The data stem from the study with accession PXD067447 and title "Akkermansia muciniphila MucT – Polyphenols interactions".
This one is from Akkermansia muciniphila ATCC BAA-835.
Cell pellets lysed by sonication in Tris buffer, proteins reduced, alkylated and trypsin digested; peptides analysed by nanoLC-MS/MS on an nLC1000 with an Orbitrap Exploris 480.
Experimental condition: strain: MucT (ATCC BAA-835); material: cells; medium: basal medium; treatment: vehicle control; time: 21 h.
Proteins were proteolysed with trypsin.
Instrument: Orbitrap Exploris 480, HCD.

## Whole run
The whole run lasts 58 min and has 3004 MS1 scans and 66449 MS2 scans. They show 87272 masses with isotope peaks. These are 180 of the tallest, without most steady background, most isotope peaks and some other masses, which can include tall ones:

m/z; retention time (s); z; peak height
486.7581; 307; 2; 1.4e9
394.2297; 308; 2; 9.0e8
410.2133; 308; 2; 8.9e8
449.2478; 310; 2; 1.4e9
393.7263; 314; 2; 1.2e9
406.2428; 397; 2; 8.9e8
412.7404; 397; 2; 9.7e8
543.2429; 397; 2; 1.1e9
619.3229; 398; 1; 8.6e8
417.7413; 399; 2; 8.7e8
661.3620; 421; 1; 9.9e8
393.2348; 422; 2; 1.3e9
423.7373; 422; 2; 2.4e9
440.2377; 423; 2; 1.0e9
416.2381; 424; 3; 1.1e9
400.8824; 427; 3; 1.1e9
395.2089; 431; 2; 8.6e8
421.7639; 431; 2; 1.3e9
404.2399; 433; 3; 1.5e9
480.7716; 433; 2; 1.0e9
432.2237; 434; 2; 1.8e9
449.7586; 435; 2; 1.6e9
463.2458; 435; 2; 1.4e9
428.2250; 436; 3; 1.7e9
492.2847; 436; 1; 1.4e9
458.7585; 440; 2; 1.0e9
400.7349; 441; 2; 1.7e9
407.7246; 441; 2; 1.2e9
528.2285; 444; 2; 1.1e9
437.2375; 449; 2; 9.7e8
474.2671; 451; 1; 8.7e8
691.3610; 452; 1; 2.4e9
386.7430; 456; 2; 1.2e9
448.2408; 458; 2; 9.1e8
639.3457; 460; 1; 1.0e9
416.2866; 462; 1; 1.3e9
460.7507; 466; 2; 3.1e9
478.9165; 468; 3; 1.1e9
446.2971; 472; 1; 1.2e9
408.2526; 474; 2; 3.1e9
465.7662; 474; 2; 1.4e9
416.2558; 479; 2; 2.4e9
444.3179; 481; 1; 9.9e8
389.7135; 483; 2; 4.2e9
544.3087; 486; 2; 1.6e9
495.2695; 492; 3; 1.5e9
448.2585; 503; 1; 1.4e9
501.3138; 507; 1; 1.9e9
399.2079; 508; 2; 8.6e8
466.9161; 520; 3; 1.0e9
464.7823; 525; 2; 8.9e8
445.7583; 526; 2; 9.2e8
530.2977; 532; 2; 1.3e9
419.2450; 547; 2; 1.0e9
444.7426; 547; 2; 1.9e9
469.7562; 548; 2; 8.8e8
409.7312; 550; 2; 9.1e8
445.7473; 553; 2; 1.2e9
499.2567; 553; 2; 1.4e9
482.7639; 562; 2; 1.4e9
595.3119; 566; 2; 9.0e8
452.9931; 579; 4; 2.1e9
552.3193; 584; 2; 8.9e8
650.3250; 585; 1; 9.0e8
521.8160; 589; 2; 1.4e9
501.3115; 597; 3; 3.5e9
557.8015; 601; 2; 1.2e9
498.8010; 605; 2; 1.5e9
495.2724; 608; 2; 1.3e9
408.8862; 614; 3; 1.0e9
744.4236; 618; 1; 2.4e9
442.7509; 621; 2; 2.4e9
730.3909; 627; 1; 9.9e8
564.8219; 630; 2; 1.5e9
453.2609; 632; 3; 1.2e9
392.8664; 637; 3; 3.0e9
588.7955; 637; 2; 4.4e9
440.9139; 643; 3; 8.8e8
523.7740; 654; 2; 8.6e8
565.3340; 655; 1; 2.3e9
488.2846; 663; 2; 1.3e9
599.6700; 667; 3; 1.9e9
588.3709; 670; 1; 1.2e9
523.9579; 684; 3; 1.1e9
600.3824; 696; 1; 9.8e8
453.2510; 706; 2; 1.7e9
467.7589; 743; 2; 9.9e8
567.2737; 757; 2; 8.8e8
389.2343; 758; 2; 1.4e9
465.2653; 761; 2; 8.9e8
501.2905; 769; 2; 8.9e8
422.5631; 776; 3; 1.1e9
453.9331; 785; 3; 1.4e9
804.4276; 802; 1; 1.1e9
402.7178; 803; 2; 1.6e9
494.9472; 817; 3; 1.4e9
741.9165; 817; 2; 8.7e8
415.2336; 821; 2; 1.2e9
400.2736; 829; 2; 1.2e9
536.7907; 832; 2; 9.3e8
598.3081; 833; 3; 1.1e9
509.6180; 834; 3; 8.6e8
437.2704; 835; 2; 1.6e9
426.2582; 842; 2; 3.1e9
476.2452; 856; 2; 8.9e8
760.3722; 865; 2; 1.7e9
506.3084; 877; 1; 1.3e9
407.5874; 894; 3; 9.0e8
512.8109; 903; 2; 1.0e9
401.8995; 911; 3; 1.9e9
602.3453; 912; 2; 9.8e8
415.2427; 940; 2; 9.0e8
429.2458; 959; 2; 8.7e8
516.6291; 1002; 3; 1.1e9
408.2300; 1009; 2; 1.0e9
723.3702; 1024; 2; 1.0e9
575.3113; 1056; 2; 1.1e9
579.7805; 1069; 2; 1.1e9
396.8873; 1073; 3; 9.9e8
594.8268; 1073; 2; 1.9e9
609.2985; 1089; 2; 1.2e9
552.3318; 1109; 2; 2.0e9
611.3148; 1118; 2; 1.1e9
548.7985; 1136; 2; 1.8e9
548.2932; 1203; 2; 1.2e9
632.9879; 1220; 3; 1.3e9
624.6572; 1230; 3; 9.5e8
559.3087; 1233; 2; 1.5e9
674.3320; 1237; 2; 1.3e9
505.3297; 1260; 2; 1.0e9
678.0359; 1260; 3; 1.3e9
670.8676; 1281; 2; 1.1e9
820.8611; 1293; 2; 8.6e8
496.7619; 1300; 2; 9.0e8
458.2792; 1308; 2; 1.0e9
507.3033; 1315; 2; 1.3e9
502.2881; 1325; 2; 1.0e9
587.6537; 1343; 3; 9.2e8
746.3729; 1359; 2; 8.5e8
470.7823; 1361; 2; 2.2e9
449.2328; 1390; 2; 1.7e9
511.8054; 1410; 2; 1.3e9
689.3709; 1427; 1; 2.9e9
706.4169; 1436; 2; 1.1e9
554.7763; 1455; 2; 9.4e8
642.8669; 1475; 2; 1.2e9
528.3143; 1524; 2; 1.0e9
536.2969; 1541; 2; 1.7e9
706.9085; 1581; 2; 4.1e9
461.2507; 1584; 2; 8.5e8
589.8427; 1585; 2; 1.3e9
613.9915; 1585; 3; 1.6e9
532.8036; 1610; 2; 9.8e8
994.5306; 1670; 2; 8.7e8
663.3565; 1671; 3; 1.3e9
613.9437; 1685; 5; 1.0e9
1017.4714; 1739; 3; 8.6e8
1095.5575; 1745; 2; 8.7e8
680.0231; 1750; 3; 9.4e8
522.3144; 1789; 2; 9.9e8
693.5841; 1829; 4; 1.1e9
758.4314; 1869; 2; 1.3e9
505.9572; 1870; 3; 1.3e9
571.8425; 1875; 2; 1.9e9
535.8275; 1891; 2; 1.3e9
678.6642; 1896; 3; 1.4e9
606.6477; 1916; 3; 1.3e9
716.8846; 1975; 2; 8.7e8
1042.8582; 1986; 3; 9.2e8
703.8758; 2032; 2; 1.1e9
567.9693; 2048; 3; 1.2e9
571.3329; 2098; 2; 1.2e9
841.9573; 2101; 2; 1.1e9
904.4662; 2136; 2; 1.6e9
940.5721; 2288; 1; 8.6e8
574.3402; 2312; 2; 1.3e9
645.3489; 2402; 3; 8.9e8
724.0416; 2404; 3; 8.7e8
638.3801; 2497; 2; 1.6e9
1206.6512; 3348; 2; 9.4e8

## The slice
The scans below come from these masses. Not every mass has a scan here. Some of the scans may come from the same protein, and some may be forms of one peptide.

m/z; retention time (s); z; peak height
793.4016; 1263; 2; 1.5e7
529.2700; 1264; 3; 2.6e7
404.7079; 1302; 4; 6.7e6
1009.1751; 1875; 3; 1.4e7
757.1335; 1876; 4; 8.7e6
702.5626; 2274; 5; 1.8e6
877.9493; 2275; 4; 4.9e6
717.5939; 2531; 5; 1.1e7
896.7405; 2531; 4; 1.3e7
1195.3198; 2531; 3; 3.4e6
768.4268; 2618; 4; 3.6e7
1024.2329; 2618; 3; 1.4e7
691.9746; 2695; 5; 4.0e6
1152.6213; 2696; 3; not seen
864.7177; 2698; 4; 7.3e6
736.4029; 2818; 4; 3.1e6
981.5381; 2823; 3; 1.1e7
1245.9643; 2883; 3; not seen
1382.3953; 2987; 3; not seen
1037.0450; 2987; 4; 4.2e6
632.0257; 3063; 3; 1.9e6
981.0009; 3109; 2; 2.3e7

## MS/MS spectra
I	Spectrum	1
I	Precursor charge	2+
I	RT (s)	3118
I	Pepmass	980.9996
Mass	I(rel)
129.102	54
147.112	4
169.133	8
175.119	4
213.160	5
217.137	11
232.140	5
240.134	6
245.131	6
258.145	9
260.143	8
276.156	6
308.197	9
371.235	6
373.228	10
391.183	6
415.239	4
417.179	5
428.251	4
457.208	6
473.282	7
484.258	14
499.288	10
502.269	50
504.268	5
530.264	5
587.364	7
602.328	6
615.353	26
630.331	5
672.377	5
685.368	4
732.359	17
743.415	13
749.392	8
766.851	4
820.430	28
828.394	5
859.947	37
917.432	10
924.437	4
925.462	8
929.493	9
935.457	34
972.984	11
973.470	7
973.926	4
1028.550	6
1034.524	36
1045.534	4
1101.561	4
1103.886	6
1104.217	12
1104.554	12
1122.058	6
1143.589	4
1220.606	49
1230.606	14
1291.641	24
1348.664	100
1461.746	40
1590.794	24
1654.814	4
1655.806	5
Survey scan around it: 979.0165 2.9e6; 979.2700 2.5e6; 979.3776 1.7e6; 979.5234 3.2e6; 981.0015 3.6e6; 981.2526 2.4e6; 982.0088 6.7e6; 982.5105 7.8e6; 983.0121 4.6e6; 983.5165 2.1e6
Assigned peaks: no assignments
Peptide call: no confident match

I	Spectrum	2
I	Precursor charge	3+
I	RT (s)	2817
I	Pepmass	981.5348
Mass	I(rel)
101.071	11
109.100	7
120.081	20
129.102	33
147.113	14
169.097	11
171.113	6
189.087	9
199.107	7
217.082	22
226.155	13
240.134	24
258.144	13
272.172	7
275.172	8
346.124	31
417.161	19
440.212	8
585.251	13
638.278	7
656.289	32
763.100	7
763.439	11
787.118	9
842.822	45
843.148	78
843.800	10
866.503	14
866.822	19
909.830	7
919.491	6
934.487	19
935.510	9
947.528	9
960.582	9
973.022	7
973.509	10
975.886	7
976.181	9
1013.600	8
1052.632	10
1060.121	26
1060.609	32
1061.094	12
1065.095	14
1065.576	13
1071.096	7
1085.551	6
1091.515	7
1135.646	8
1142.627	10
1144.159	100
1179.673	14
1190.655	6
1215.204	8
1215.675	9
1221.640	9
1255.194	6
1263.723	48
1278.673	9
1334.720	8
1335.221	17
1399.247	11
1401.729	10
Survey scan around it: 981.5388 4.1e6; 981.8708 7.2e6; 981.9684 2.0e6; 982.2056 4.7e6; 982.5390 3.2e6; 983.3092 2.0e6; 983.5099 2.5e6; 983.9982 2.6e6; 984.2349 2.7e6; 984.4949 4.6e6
Assigned peaks: y1 +K at 147.113, y2 +Q at 275.172, y8 at 1013.600, y16²⁺ at 947.528, y18²⁺ +PK at 1060.121, y20²⁺ +PA at 1144.159, y21²⁺ +A at 1179.673, y22²⁺ +A at 1215.204, y23²⁺ +P at 1263.723, b2 +SE at 217.082, b3 +E at 346.124, b4 +A at 417.161, b6 +PA at 585.251, b7 +A at 656.289, b23²⁺ at 1221.640, b25²⁺ +IL at 1334.720, y1-H2O at 129.102, y2-NH3 at 258.144, y20-NH3²⁺ at 1135.646, y23-NH3²⁺ at 1255.194, b7-H2O at 638.278, a2 at 189.087, int. AP at 169.097, int. PK at 226.155, int. APA at 240.134, Imm-Q at 101.071, b25²⁺ isotope at 1335.221
Peptide call: SEEAPAAPAPKPDDVVLLEQIRDILQK (0.90)
Protein: Large-conductance mechanosensitive channel (mscL, B2UQG9)

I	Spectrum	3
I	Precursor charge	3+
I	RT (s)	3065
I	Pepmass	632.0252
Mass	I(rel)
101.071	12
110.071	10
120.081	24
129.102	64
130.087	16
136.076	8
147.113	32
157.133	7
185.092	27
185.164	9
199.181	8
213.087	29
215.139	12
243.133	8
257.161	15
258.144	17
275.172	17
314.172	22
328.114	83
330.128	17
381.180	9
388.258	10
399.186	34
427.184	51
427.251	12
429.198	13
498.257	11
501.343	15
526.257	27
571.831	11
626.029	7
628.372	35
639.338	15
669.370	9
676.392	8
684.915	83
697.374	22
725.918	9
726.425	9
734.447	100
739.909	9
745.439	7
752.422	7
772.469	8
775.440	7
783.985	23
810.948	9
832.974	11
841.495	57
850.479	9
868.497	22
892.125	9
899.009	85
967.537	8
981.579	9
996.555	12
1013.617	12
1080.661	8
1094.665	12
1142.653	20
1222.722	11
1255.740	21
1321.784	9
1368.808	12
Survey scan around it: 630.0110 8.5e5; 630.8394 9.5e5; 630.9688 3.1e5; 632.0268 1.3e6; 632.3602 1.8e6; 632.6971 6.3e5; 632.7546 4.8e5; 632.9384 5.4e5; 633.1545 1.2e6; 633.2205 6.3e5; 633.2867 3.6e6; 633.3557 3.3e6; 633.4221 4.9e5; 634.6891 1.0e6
Relative to scan 2, the neutral mass is about 1048.53 Da lighter. Shared peaks include that scan's y1, y2 and y8. Moved by the same mass, divided by the ion's charge: scan 2's b23²⁺ to 697.374 (b12²⁺ here).
Assigned peaks: y1 +K at 147.113, y2 +Q at 275.172, y3 +L at 388.258, y4 +I at 501.343, y6 +RD at 772.469, y8 +QI at 1013.617, y9 +E at 1142.653, y9²⁺ at 571.831, y10 +L at 1255.740, y10²⁺ at 628.372, y11 +L at 1368.808, y11²⁺ at 684.915, y12²⁺ +V at 734.447, y13²⁺ +V at 783.985, y14²⁺ +D at 841.495, y15²⁺ +D at 899.009, b2 +PD at 213.087, b3 +D at 328.114, b4 +V at 427.184, b5 +V at 526.257, b6 +L at 639.338, b7 +L at 752.422, b12²⁺ at 697.374, y1-H2O at 129.102, y1-NH3 at 130.087, y2-H2O at 257.161, y2-NH3 at 258.144, y11-NH3²⁺ at 676.392, y14-NH3²⁺ at 832.974, a2 at 185.092, a4 at 399.186, a5 at 498.257, parent-H2O³⁺ at 626.029, int. LE-CO at 215.139, int. LE at 243.133, int. DVV at 314.172, int. DDV at 330.128, int. DDVV at 429.198, Imm-Q at 101.071
Peptide call: PDDVVLLEQIRDILQK (0.99)
Protein: Large-conductance mechanosensitive channel (mscL, B2UQG9)

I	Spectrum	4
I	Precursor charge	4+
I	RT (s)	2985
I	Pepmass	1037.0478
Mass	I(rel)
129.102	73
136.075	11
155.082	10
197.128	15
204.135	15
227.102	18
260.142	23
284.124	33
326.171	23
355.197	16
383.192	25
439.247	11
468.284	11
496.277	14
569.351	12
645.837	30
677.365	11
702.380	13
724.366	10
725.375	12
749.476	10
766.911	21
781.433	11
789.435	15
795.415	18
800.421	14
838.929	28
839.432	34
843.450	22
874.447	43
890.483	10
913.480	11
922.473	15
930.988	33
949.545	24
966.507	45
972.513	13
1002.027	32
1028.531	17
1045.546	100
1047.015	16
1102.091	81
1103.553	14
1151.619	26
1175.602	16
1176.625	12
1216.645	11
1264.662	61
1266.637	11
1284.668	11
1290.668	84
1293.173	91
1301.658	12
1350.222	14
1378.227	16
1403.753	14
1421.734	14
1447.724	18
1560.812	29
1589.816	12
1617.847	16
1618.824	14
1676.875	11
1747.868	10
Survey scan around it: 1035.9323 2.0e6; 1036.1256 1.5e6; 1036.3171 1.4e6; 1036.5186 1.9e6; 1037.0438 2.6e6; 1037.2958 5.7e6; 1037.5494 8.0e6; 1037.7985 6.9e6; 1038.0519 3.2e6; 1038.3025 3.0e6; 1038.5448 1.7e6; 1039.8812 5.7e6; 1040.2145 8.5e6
Assigned peaks: y2 +GK at 204.135, y6 at 749.476, y8 +AE at 949.545, y11 +PED at 1290.668, y11²⁺ at 645.837, y12 +L at 1403.753, y12²⁺ at 702.380, y13²⁺ +E at 766.911, y14 +G at 1589.816, y14²⁺ at 795.415, y15²⁺ +S at 838.929, y16 +A at 1747.868, y16²⁺ at 874.447, y17²⁺ +L at 930.988, y18²⁺ +A at 966.507, y19²⁺ +A at 1002.027, y20²⁺ +S at 1045.546, y21²⁺ +I at 1102.091, y22²⁺ +V at 1151.619, y24²⁺ +PE at 1264.662, y24³⁺ at 843.450, y25²⁺ +G at 1293.173, y27²⁺ +GI at 1378.227, y28²⁺ +S at 1421.734, b2 +MK at 260.142, b5 +PVI at 569.351, b7 +GY at 789.435, b8 +T at 890.483, b11 +LGD at 1175.602, b14 +QSG at 1447.724, b14²⁺ at 724.366, b15 +I at 1560.812, b16 +G at 1617.847, b18²⁺ +PE at 922.473, b20²⁺ +VI at 1028.531, y1-H2O at 129.102, y25-NH3²⁺ at 1284.668, b16-H2O²⁺ at 800.421, int. GP at 155.082, int. PV at 197.128, int. PE at 227.102, int. GPE at 284.124, int. PEV at 326.171, int. GPEV at 383.192, Imm-Y at 136.075, y15²⁺ isotope at 839.432
Peptide call: MKPVIGYTLGDQSGIGPEVISAALASGELPEDAEYRLIGK (0.99)
Protein: 4-hydroxythreonine-4-phosphate dehydrogenase (Amuc_1477, B2UL26)

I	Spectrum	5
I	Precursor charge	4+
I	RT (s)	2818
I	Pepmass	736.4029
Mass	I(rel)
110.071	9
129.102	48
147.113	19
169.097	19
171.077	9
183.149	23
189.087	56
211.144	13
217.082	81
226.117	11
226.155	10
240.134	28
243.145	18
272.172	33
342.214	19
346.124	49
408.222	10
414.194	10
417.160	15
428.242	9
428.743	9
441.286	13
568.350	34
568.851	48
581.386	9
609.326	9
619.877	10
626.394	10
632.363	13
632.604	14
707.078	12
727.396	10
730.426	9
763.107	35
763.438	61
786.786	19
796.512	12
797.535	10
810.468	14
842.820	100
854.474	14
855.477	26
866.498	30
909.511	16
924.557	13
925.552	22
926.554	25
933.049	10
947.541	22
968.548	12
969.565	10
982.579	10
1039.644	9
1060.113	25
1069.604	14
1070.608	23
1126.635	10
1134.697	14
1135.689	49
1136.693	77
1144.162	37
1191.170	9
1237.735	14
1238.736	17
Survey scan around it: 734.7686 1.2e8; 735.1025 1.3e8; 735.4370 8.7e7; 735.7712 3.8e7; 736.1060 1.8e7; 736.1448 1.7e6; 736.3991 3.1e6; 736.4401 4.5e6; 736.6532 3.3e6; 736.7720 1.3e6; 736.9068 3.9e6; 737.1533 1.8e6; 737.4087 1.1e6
Same neutral mass as scan 2, in a different charge state and at about the same time. Shared peaks include scan 2's b2, b3, b4, y1, y16²⁺, y18²⁺ and y20²⁺.
Assigned peaks: y1 +K at 147.113, y16²⁺ at 947.541, y18²⁺ +PK at 1060.113, y18³⁺ at 707.078, y20²⁺ +PA at 1144.162, y20³⁺ at 763.107, y21³⁺ +A at 786.786, y22³⁺ +A at 810.468, y23³⁺ +P at 842.820, y24³⁺ +A at 866.498, y25³⁺ +E at 909.511, b2 +SE at 217.082, b3 +E at 346.124, b4 +A at 417.160, y1-H2O at 129.102, y10-H2O at 1237.735, a2 at 189.087, int. APA at 240.134, y20³⁺ isotope at 763.438, y10-H2O isotope at 1238.736
Peptide call: SEEAPAAPAPKPDDVVLLEQIRDILQK (0.90)
Protein: Large-conductance mechanosensitive channel (mscL, B2UQG9)

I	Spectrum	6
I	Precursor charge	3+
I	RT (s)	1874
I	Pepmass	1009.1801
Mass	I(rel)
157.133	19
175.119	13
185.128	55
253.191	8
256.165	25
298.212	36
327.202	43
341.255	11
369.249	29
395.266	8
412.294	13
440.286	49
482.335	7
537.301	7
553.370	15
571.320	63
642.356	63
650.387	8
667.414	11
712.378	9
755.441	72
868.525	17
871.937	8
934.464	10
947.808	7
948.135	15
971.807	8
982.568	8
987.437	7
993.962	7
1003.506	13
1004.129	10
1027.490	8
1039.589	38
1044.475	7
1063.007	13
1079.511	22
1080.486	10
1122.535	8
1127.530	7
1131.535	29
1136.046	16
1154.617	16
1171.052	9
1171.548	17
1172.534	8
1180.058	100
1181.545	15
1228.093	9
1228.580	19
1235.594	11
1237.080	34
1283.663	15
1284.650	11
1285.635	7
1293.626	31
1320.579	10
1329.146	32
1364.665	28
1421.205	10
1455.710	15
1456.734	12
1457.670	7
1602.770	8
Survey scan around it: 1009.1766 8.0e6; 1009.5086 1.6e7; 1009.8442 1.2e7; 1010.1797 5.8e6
Assigned peaks: y1 +R at 175.119, y5 at 571.320, y6 +A at 642.356, y7 +I at 755.441, y8 +I at 868.525, y9 +N at 982.568, y10 +G at 1039.589, y11 +D at 1154.617, y12 +E at 1283.663, y14 +GD at 1455.710, y15 +F at 1602.770, y18²⁺ +HGA at 934.464, y20²⁺ +GE at 1027.490, y21²⁺ +A at 1063.007, y22²⁺ +H at 1131.535, y23²⁺ +P at 1180.058, y24²⁺ +N at 1237.080, y25²⁺ +L at 1293.626, y26²⁺ +A at 1329.146, y27²⁺ +A at 1364.665, y28²⁺ +L at 1421.205, y28³⁺ at 947.808, y29²⁺ +A at 1456.734, b2 +IA at 185.128, b3 +L at 298.212, b4 +A at 369.249, b5 +A at 440.286, b6 +L at 553.370, b7 +N at 667.414, b15²⁺ at 712.378, b18²⁺ +FGD at 871.937, b20²⁺ +ED at 993.962, b22²⁺ +GN at 1079.511, b23²⁺ +I at 1136.046, b25²⁺ +IA at 1228.093, y22-H2O²⁺ at 1122.535, y23-H2O²⁺ at 1171.052, y23-NH3²⁺ at 1171.548, y24-NH3²⁺ at 1228.580, b7-NH3 at 650.387, b23-NH3²⁺ at 1127.530, a2 at 157.133, a4 at 341.255, a5 at 412.294, parent-NH3³⁺ at 1003.506, int. ALA at 256.165, int. ALAA at 327.202, int. IIAP at 395.266, y28³⁺ isotope at 948.135
Peptide call: IALAALNPHAGEHGAFGDEDGNIIAPAVER (0.99)
Protein: 4-hydroxythreonine-4-phosphate dehydrogenase (Amuc_1477, B2UL26)

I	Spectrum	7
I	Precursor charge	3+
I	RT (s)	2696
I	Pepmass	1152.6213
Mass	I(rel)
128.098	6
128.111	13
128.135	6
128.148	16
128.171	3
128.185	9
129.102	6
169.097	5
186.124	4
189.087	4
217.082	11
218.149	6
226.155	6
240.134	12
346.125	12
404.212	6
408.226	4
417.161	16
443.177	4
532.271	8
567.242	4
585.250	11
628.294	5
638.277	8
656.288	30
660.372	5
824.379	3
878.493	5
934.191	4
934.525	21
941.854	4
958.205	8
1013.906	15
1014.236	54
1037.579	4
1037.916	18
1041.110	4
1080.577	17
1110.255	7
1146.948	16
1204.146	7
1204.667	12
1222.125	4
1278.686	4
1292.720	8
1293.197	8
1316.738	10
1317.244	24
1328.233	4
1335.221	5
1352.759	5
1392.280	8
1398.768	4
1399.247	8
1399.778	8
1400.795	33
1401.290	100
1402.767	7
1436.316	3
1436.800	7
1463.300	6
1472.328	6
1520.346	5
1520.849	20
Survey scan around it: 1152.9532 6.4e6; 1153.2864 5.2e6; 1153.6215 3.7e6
Compared with scan 2, the neutral mass is about 513.26 Da heavier. Shared peaks include that scan's b2, b3, b4, b6 and b7. Shifted by that mass, divided by the ion's charge: scan 2's y1 to 660.372 (y6 here), y18²⁺ to 1316.738 (y23²⁺ here), y20²⁺ to 1400.795 (y25²⁺ here), y21²⁺ to 1436.316 (y26²⁺ here), y23²⁺ to 1520.346 (y28²⁺ here).
Assigned peaks: y2 +AK at 218.149, y4 +AD at 404.212, y5 +Q at 532.271, y6 +K at 660.372, y23²⁺ at 1316.738, y25²⁺ +PA at 1400.795, y26²⁺ +A at 1436.316, y28²⁺ +PA at 1520.346, y29³⁺ +A at 1037.579, b2 +SE at 217.082, b3 +E at 346.125, b4 +A at 417.161, b6 +PA at 585.250, b7 +A at 656.288, b9 +PA at 824.379, y1-H2O at 129.102, y25-NH3²⁺ at 1392.280, y27-NH3²⁺ at 1463.300, b6-H2O at 567.242, b7-H2O at 638.277, a2 at 189.087, a7 at 628.294, parent-NH3³⁺ at 1146.948, int. APA at 240.134, int. PAAPA at 408.226, y23²⁺ isotope at 1317.244, y25²⁺ isotope at 1401.290
Peptide call: SEEAPAAPAPKPDDVVLLEQIRDILQKQADAK (0.90)
Protein: Large-conductance mechanosensitive channel (mscL, B2UQG9)

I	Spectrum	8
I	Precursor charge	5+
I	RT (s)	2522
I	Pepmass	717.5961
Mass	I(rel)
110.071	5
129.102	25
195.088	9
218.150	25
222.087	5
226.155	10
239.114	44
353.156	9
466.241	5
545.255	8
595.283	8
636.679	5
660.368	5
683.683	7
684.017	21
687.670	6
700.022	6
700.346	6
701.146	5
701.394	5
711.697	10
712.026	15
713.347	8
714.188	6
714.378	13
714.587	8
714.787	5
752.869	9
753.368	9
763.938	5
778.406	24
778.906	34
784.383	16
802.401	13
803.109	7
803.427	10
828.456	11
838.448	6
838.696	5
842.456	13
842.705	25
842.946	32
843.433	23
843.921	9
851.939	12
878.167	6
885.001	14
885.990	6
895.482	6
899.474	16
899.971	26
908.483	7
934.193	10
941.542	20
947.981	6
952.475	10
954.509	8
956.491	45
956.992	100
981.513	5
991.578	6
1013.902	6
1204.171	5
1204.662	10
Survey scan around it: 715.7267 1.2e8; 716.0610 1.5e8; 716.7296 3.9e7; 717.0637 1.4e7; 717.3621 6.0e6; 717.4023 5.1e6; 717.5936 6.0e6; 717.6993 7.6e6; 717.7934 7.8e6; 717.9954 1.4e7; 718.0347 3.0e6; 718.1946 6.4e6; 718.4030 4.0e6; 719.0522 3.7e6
Compared with scan 7, this peptide measures about 128.10 Da heavier. Shared peaks include that scan's y2 and y6. Moved by the same mass: scan 7's b4 to 545.255 (b5 here), b6 to 713.347 (b7 here), b7 to 784.383 (b8 here), b9 to 952.475 (b10 here).
Assigned peaks: y2 +AK at 218.150, y6 at 660.368, y13²⁺ at 763.938, y14²⁺ +E at 828.456, y15²⁺ +L at 885.001, y16²⁺ +L at 941.542, y21²⁺ at 1204.171, y21³⁺ at 803.109, y23³⁺ +PK at 878.167, y25³⁺ +PA at 934.193, y28³⁺ +PAA at 1013.902, b5 at 545.255, b7 +PA at 713.347, b8 +A at 784.383, b10 +PA at 952.475, b15²⁺ at 752.869, b16²⁺ +V at 802.401, b17²⁺ +V at 851.939, b18²⁺ +L at 908.483, y1-H2O at 129.102, b18-H2O²⁺ at 899.474, b18-NH3²⁺ at 899.971, parent-NH3⁵⁺ at 714.188, int. PK at 226.155, b15²⁺ isotope at 753.368
Peptide call: KSEEAPAAPAPKPDDVVLLEQIRDILQKQADAK (0.90)
Protein: Large-conductance mechanosensitive channel (mscL, B2UQG9)

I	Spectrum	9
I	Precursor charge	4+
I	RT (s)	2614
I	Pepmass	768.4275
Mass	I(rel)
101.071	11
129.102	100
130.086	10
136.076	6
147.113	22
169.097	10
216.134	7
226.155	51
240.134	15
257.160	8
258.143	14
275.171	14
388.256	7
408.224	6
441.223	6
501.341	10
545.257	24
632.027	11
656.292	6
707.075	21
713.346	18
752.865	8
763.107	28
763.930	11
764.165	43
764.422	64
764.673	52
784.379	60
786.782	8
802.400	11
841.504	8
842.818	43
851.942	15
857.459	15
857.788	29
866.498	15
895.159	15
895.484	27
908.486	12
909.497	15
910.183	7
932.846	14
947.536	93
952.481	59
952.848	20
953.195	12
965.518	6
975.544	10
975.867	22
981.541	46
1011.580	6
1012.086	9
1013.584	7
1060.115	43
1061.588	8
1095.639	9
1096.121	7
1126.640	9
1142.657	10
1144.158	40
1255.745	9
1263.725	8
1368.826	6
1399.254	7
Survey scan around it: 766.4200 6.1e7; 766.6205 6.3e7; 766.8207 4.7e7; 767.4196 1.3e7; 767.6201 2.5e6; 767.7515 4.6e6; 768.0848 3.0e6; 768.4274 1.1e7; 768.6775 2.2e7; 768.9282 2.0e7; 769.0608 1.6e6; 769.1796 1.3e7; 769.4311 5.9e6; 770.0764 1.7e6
Compared with scan 2, this peptide measures about 128.10 Da heavier. Shared peaks include scan 2's y1, y2, y16²⁺, y18²⁺, y20²⁺ and y23²⁺. Moved by the same mass: that scan's b4 to 545.257 (b5 here), b6 to 713.346 (b7 here), b7 to 784.379 (b8 here).
Assigned peaks: y1 +K at 147.113, y2 +Q at 275.171, y3 +L at 388.256, y4 +I at 501.341, y9 at 1142.657, y10 +L at 1255.745, y11 +L at 1368.826, y14²⁺ +DVV at 841.504, y16²⁺ +PD at 947.536, y16³⁺ at 632.027, y17²⁺ +K at 1011.580, y18²⁺ +P at 1060.115, y18³⁺ at 707.075, y19²⁺ +A at 1095.639, y20²⁺ +P at 1144.158, y20³⁺ at 763.107, y21³⁺ +A at 786.782, y23²⁺ +PA at 1263.725, y23³⁺ at 842.818, y24³⁺ +A at 866.498, y25³⁺ +E at 909.497, y27³⁺ +SE at 981.541, b2 +KS at 216.134, b5 +EEA at 545.257, b7 +PA at 713.346, b8 +A at 784.379, b9²⁺ +P at 441.223, b10 +A at 952.481, b15²⁺ at 752.865, b16²⁺ +V at 802.400, b17²⁺ +V at 851.942, b18²⁺ +L at 908.486, b24³⁺ at 857.459, b25³⁺ +I at 895.159, b26³⁺ +L at 932.846, b27³⁺ +Q at 975.544, y1-H2O at 129.102, y1-NH3 at 130.086, y2-H2O at 257.160, y2-NH3 at 258.143, parent-H2O⁴⁺ at 763.930, parent-NH3⁴⁺ at 764.165, int. AP at 169.097, int. PK at 226.155, int. APA at 240.134, int. PAAPA at 408.224, Imm-Q at 101.071, parent-NH3⁴⁺ isotope at 764.422, parent-NH3⁴⁺ 2nd isotope at 764.673, b24³⁺ isotope at 857.788, y17²⁺ isotope at 1012.086
Peptide call: KSEEAPAAPAPKPDDVVLLEQIRDILQK (0.99)
Protein: Large-conductance mechanosensitive channel (mscL, B2UQG9)

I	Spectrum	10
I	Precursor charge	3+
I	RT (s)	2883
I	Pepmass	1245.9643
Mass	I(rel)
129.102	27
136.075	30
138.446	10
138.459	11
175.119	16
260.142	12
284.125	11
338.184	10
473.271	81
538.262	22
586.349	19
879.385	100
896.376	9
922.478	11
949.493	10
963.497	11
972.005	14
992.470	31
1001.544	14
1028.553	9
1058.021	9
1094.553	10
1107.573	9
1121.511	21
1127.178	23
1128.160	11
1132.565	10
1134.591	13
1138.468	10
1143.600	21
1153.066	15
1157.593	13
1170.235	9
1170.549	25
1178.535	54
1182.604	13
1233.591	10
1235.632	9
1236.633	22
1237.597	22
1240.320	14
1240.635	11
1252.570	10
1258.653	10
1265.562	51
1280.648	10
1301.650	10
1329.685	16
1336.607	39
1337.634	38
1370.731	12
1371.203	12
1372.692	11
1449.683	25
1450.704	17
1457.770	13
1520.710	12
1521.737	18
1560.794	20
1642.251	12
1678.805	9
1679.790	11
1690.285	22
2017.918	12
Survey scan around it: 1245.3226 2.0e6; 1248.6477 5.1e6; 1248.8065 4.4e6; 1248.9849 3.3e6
Assigned peaks: y1 +R at 175.119, y2 +Y at 338.184, y4 +AE at 538.262, y7 +PED at 879.385, y8 +L at 992.470, y9 +E at 1121.511, y10 +G at 1178.535, y11 +S at 1265.562, y12 +A at 1336.607, y13 +L at 1449.683, y14 +A at 1520.710, y16 +SA at 1678.805, y26²⁺ at 1337.634, b2 +MK at 260.142, b15 at 1560.794, b18²⁺ +GPE at 922.478, b19²⁺ +V at 972.005, b20²⁺ +I at 1028.553, b22²⁺ +SA at 1107.573, b11-H2O at 1157.593, b13-H2O at 1372.692, b19-NH3²⁺ at 963.497, b23-NH3²⁺ at 1134.591, int. GPE at 284.125, Imm-Y at 136.075
Peptide call: MKPVIGYTLGDQSGIGPEVISAALASGELPEDAEYR picked at isotope +2 (0.90)
Protein: 4-hydroxythreonine-4-phosphate dehydrogenase (Amuc_1477, B2UL26)

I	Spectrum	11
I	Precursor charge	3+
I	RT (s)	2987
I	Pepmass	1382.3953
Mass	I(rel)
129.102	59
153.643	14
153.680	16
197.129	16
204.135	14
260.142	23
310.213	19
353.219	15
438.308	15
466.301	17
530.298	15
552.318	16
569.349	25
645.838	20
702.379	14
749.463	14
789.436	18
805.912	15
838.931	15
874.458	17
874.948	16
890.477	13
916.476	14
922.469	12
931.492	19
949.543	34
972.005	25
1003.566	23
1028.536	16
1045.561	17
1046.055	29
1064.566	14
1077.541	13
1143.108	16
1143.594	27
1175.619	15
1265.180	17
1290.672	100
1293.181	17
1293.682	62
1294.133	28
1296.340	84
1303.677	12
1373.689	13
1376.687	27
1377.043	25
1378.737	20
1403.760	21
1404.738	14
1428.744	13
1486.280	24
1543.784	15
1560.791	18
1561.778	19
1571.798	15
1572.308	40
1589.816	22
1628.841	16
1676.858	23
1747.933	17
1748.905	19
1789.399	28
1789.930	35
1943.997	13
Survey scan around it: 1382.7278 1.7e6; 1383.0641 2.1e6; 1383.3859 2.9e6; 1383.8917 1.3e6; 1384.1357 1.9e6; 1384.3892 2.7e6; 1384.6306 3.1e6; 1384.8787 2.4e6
Same neutral mass as scan 4, at another charge and at about the same time. The peaks in common include that scan's y11²⁺, y12, y12²⁺, y14, y15²⁺, y16²⁺, y20²⁺ and y25²⁺.
Assigned peaks: y2 +GK at 204.135, y6 at 749.463, y8 +AE at 949.543, y9 +D at 1064.566, y11 +PE at 1290.672, y11²⁺ at 645.838, y12 +L at 1403.760, y12²⁺ at 702.379, y14 +GE at 1589.816, y15 +S at 1676.858, y15²⁺ at 838.931, y16²⁺ +A at 874.458, y20²⁺ at 1045.561, y25²⁺ at 1293.181, y31²⁺ at 1571.798, b2 +MK at 260.142, b5 +PVI at 569.349, b7 +GY at 789.436, b8 +T at 890.477, b9 +L at 1003.566, b11 +GD at 1175.619, b12 +Q at 1303.677, b15 +SGI at 1560.791, b18²⁺ +GPE at 922.469, b19²⁺ +V at 972.005, b20²⁺ +I at 1028.536, b23²⁺ +SAA at 1143.108, y1-H2O at 129.102, b5-NH3 at 552.318, b13-NH3 at 1373.689, b15-NH3 at 1543.784, int. PV at 197.129, int. PVI at 310.213, int. KPVI at 438.308, int. PVIGY at 530.298, y20²⁺ isotope at 1046.055, y31²⁺ isotope at 1572.308
Peptide call: MKPVIGYTLGDQSGIGPEVISAALASGELPEDAEYRLIGK (0.99)
Protein: 4-hydroxythreonine-4-phosphate dehydrogenase (Amuc_1477, B2UL26)

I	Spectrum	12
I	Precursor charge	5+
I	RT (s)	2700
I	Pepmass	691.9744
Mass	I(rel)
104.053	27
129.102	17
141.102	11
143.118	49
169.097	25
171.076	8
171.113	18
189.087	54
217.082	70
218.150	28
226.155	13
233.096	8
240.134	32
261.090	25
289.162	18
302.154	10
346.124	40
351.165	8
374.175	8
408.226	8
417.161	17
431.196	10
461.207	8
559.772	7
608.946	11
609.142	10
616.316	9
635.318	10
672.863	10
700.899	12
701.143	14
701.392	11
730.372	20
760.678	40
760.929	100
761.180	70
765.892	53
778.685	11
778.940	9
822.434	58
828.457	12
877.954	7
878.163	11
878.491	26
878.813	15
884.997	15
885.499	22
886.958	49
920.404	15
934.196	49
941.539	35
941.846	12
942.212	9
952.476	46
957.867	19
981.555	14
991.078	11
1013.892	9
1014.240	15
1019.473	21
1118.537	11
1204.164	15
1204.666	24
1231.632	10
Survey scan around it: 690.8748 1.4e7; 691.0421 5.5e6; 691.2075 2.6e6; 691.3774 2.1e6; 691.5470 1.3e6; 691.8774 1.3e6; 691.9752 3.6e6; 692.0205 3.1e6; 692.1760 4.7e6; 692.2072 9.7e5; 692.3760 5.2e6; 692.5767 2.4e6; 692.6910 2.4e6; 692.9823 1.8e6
The same neutral mass as scan 7, in a different charge state and at about the same time. The peaks in common include that scan's b2, b3, b4 and y2.
Assigned peaks: y2 +AK at 218.150, y14²⁺ at 828.457, y15²⁺ +L at 884.997, y16²⁺ +L at 941.539, y17²⁺ +V at 991.078, y21²⁺ at 1204.164, y23³⁺ +PK at 878.163, y25³⁺ +PA at 934.196, y26³⁺ +A at 957.867, y27³⁺ +A at 981.555, y28³⁺ +P at 1013.892, b2 +SE at 217.082, b3 +E at 346.124, b4 +A at 417.161, y1-H2O at 129.102, a2 at 189.087, int. APA at 240.134, int. PAAPA at 408.226, y23³⁺ isotope at 878.491, y15²⁺ isotope at 885.499, y21²⁺ isotope at 1204.666
Peptide call: SEEAPAAPAPKPDDVVLLEQIRDILQKQADAK (0.90)
Protein: Large-conductance mechanosensitive channel (mscL, B2UQG9)
Another precursor seems to contribute: GIMELADILVVTKDDGDNR (3+, m/z 692.02): b2 at 171.113, y2 at 289.162, b3 at 302.154, b4 at 431.196, y4 at 461.207, y8 at 920.404, y9 at 1019.473, y10 at 1118.537, y11 at 1231.632

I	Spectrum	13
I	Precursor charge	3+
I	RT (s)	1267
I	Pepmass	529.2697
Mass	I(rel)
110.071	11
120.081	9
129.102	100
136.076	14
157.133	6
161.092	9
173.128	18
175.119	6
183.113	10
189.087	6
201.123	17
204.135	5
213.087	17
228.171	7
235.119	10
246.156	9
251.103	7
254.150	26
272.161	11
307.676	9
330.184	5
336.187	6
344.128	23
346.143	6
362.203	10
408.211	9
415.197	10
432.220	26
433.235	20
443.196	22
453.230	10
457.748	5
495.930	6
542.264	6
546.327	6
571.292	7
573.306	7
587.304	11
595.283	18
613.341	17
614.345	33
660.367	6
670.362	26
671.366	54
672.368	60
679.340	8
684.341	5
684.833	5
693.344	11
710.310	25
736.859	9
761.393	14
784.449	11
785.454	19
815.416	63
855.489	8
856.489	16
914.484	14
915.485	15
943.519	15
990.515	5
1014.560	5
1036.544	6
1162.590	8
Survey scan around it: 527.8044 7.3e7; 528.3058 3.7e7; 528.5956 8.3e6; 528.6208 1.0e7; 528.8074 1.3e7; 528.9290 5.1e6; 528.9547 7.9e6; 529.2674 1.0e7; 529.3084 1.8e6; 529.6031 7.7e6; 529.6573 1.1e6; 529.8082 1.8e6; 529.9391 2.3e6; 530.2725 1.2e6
Assigned peaks: y2 +GK at 204.135, y4 +GT at 362.203, y6 +LA at 546.327, y7 +N at 660.367, y11 at 1036.544, y12²⁺ +H at 587.304, y14²⁺ +PD at 693.344, y15²⁺ +S at 736.859, b2 +LS at 201.123, y1-H2O at 129.102, y14-H2O²⁺ at 684.341, y14-NH3²⁺ at 684.833, b2-H2O at 183.113, a2 at 173.128, Imm-H at 110.071, Imm-F at 120.081
Peptide call: LSPDHGTAFNLAGTGK (0.99)
Protein: 4-hydroxythreonine-4-phosphate dehydrogenase (Amuc_1477, B2UL26)
Another precursor seems to contribute: TSPHPALGIDYGEAR (3+, m/z 528.60): y1 at 175.119, b2 at 189.087, y2 at 246.156, y4 at 432.220, y5 at 595.283, y6 at 710.310, b8 at 761.393

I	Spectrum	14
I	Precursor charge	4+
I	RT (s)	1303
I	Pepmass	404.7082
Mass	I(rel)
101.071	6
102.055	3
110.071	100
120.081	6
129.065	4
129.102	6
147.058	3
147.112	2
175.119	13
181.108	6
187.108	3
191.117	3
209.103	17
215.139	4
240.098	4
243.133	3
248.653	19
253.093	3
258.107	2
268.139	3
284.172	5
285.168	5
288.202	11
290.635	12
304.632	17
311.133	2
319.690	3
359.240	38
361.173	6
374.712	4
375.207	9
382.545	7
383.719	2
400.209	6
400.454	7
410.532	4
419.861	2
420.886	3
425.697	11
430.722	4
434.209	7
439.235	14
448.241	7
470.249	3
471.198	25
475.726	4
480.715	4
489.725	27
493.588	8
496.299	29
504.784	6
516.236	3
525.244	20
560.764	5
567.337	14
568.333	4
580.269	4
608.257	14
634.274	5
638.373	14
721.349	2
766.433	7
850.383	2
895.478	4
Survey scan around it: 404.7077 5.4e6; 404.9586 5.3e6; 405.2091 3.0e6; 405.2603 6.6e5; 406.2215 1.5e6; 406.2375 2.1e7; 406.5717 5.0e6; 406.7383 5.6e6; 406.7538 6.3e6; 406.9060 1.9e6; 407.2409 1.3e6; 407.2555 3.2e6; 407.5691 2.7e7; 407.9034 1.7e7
Assigned peaks: y1 +R at 175.119, y2 +L at 288.202, y3 +A at 359.240, y4 +H at 496.299, y4²⁺ at 248.653, y5 +A at 567.337, y5²⁺ at 284.172, y6 +A at 638.373, y6²⁺ at 319.690, y7 +Q at 766.433, y7²⁺ at 383.719, y8 +E at 895.478, y8²⁺ at 448.241, y9²⁺ +L at 504.784, y10³⁺ +H at 382.545, y11³⁺ +D at 420.886, y13³⁺ +AF at 493.588, b2 +HA at 209.103, b4 +FD at 471.198, b5 +H at 608.257, b5²⁺ at 304.632, b6 +L at 721.349, b6²⁺ at 361.173, b7 +E at 850.383, b7²⁺ at 425.697, b8²⁺ +Q at 489.725, b9²⁺ +A at 525.244, b10²⁺ +A at 560.764, b11³⁺ +H at 419.861, y7-NH3²⁺ at 375.207, y8-H2O²⁺ at 439.235, b8-H2O²⁺ at 480.715, b9-H2O²⁺ at 516.236, a2 at 181.108, parent-H2O⁴⁺ at 400.209, parent-NH3⁴⁺ at 400.454, int. LE-CO at 215.139, int. EQ-H2O at 240.098, int. LE at 243.133, int. DH at 253.093, int. EQ at 258.107, Imm-Q at 101.071, Imm-E at 102.055, Imm-H at 110.071, Imm-F at 120.081
Peptide call: HAFDHLEQAAHALR (0.99)
Protein: 4-hydroxythreonine-4-phosphate dehydrogenase (Amuc_1477, B2UL26)

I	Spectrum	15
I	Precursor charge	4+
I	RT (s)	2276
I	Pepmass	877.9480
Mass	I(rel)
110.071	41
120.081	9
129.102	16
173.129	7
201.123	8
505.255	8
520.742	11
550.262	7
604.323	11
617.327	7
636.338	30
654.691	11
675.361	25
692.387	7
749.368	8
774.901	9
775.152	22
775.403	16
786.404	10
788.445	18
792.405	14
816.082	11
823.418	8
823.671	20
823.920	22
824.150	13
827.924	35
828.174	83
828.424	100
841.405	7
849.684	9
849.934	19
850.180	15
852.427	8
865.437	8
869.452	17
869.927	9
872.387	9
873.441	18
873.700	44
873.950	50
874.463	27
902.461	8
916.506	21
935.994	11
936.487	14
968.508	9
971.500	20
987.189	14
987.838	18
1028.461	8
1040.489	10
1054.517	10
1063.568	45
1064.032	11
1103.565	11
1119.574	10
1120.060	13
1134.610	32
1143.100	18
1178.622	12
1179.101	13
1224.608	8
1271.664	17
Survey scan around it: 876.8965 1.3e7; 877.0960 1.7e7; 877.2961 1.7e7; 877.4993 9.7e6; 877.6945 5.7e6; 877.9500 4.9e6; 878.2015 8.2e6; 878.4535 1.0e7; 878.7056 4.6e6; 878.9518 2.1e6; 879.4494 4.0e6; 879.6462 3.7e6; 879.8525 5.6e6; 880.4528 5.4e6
Assigned peaks: y4 at 505.255, y5 +V at 604.323, y6 +A at 675.361, y7 +L at 788.445, y8 +Q at 916.506, y9 +F at 1063.568, y10 +A at 1134.610, y11 +H at 1271.664, y11²⁺ at 636.338, y17²⁺ at 935.994, y18²⁺ +A at 971.500, y22²⁺ at 1143.100, y23²⁺ +A at 1178.622, y29³⁺ at 987.189, y32³⁺ +PDH at 1103.565, y32⁴⁺ at 827.924, y33⁴⁺ +S at 849.684, b2 +LS at 201.123, b5 +PDH at 550.262, b10 at 1040.489, b10²⁺ at 520.742, b12 +LA at 1224.608, b23²⁺ at 1119.574, b24³⁺ +H at 792.405, b25³⁺ +A at 816.082, b16-H2O²⁺ at 775.403, b22-NH3²⁺ at 1054.517, b24-H2O²⁺ at 1179.101, a2 at 173.129, parent-H2O⁴⁺ at 873.441, parent-NH3⁴⁺ at 873.700, Imm-H at 110.071, Imm-F at 120.081, y32⁴⁺ isotope at 828.174, y32⁴⁺ 2nd isotope at 828.424, y33⁴⁺ isotope at 849.934, y33⁴⁺ 2nd isotope at 850.180, parent-NH3⁴⁺ isotope at 873.950, y17²⁺ isotope at 936.487
Peptide call: LSPDHGTAFNLAGTGKANPSSTIHAFQLAVQMAR (0.90)
Protein: 4-hydroxythreonine-4-phosphate dehydrogenase (Amuc_1477, B2UL26)

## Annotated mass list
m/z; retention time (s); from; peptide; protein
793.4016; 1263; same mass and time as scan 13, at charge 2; LSPDHGTAFNLAGTGK; 4-hydroxythreonine-4-phosphate dehydrogenase (B2UL26)
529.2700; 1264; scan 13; LSPDHGTAFNLAGTGK; 4-hydroxythreonine-4-phosphate dehydrogenase (B2UL26)
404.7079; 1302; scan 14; HAFDHLEQAAHALR; 4-hydroxythreonine-4-phosphate dehydrogenase (B2UL26)
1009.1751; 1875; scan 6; IALAALNPHAGEHGAFGDEDGNIIAPAVER; 4-hydroxythreonine-4-phosphate dehydrogenase (B2UL26)
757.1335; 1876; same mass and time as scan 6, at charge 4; IALAALNPHAGEHGAFGDEDGNIIAPAVER; 4-hydroxythreonine-4-phosphate dehydrogenase (B2UL26)
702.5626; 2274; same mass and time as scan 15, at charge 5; LSPDHGTAFNLAGTGKANPSSTIHAFQLAVQMAR; 4-hydroxythreonine-4-phosphate dehydrogenase (B2UL26)
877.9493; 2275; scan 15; LSPDHGTAFNLAGTGKANPSSTIHAFQLAVQMAR; 4-hydroxythreonine-4-phosphate dehydrogenase (B2UL26)
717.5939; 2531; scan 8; KSEEAPAAPAPKPDDVVLLEQIRDILQKQADAK; mscL
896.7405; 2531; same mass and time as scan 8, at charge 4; KSEEAPAAPAPKPDDVVLLEQIRDILQKQADAK; mscL
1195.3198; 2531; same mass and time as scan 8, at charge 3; KSEEAPAAPAPKPDDVVLLEQIRDILQKQADAK; mscL
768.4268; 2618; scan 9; KSEEAPAAPAPKPDDVVLLEQIRDILQK; mscL
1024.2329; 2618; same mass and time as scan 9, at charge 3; KSEEAPAAPAPKPDDVVLLEQIRDILQK; mscL
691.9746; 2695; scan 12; SEEAPAAPAPKPDDVVLLEQIRDILQKQADAK; mscL
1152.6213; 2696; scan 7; SEEAPAAPAPKPDDVVLLEQIRDILQKQADAK; mscL
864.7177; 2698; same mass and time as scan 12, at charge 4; SEEAPAAPAPKPDDVVLLEQIRDILQKQADAK; mscL
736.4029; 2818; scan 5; SEEAPAAPAPKPDDVVLLEQIRDILQK; mscL
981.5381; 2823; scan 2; SEEAPAAPAPKPDDVVLLEQIRDILQK; mscL
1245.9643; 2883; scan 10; MKPVIGYTLGDQSGIGPEVISAALASGELPEDAEYR picked at isotope +2; 4-hydroxythreonine-4-phosphate dehydrogenase (B2UL26)
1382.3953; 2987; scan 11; MKPVIGYTLGDQSGIGPEVISAALASGELPEDAEYRLIGK; 4-hydroxythreonine-4-phosphate dehydrogenase (B2UL26)
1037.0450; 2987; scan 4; MKPVIGYTLGDQSGIGPEVISAALASGELPEDAEYRLIGK; 4-hydroxythreonine-4-phosphate dehydrogenase (B2UL26)
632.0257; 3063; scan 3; PDDVVLLEQIRDILQK; mscL
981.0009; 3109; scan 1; no label; -

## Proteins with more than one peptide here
- Scans 2, 3, 5, 7, 8, 9 and 12: 5 peptides of Large-conductance mechanosensitive channel (mscL, B2UQG9). These scans cover residues 105-137 of its 137 residues.
- Scans 4, 6, 10, 11, 13, 14 and 15: 6 peptides of 4-hydroxythreonine-4-phosphate dehydrogenase (Amuc_1477, B2UL26). These scans cover residues 1-40, 56-69, 162-191 and 254-287 of its 289 residues.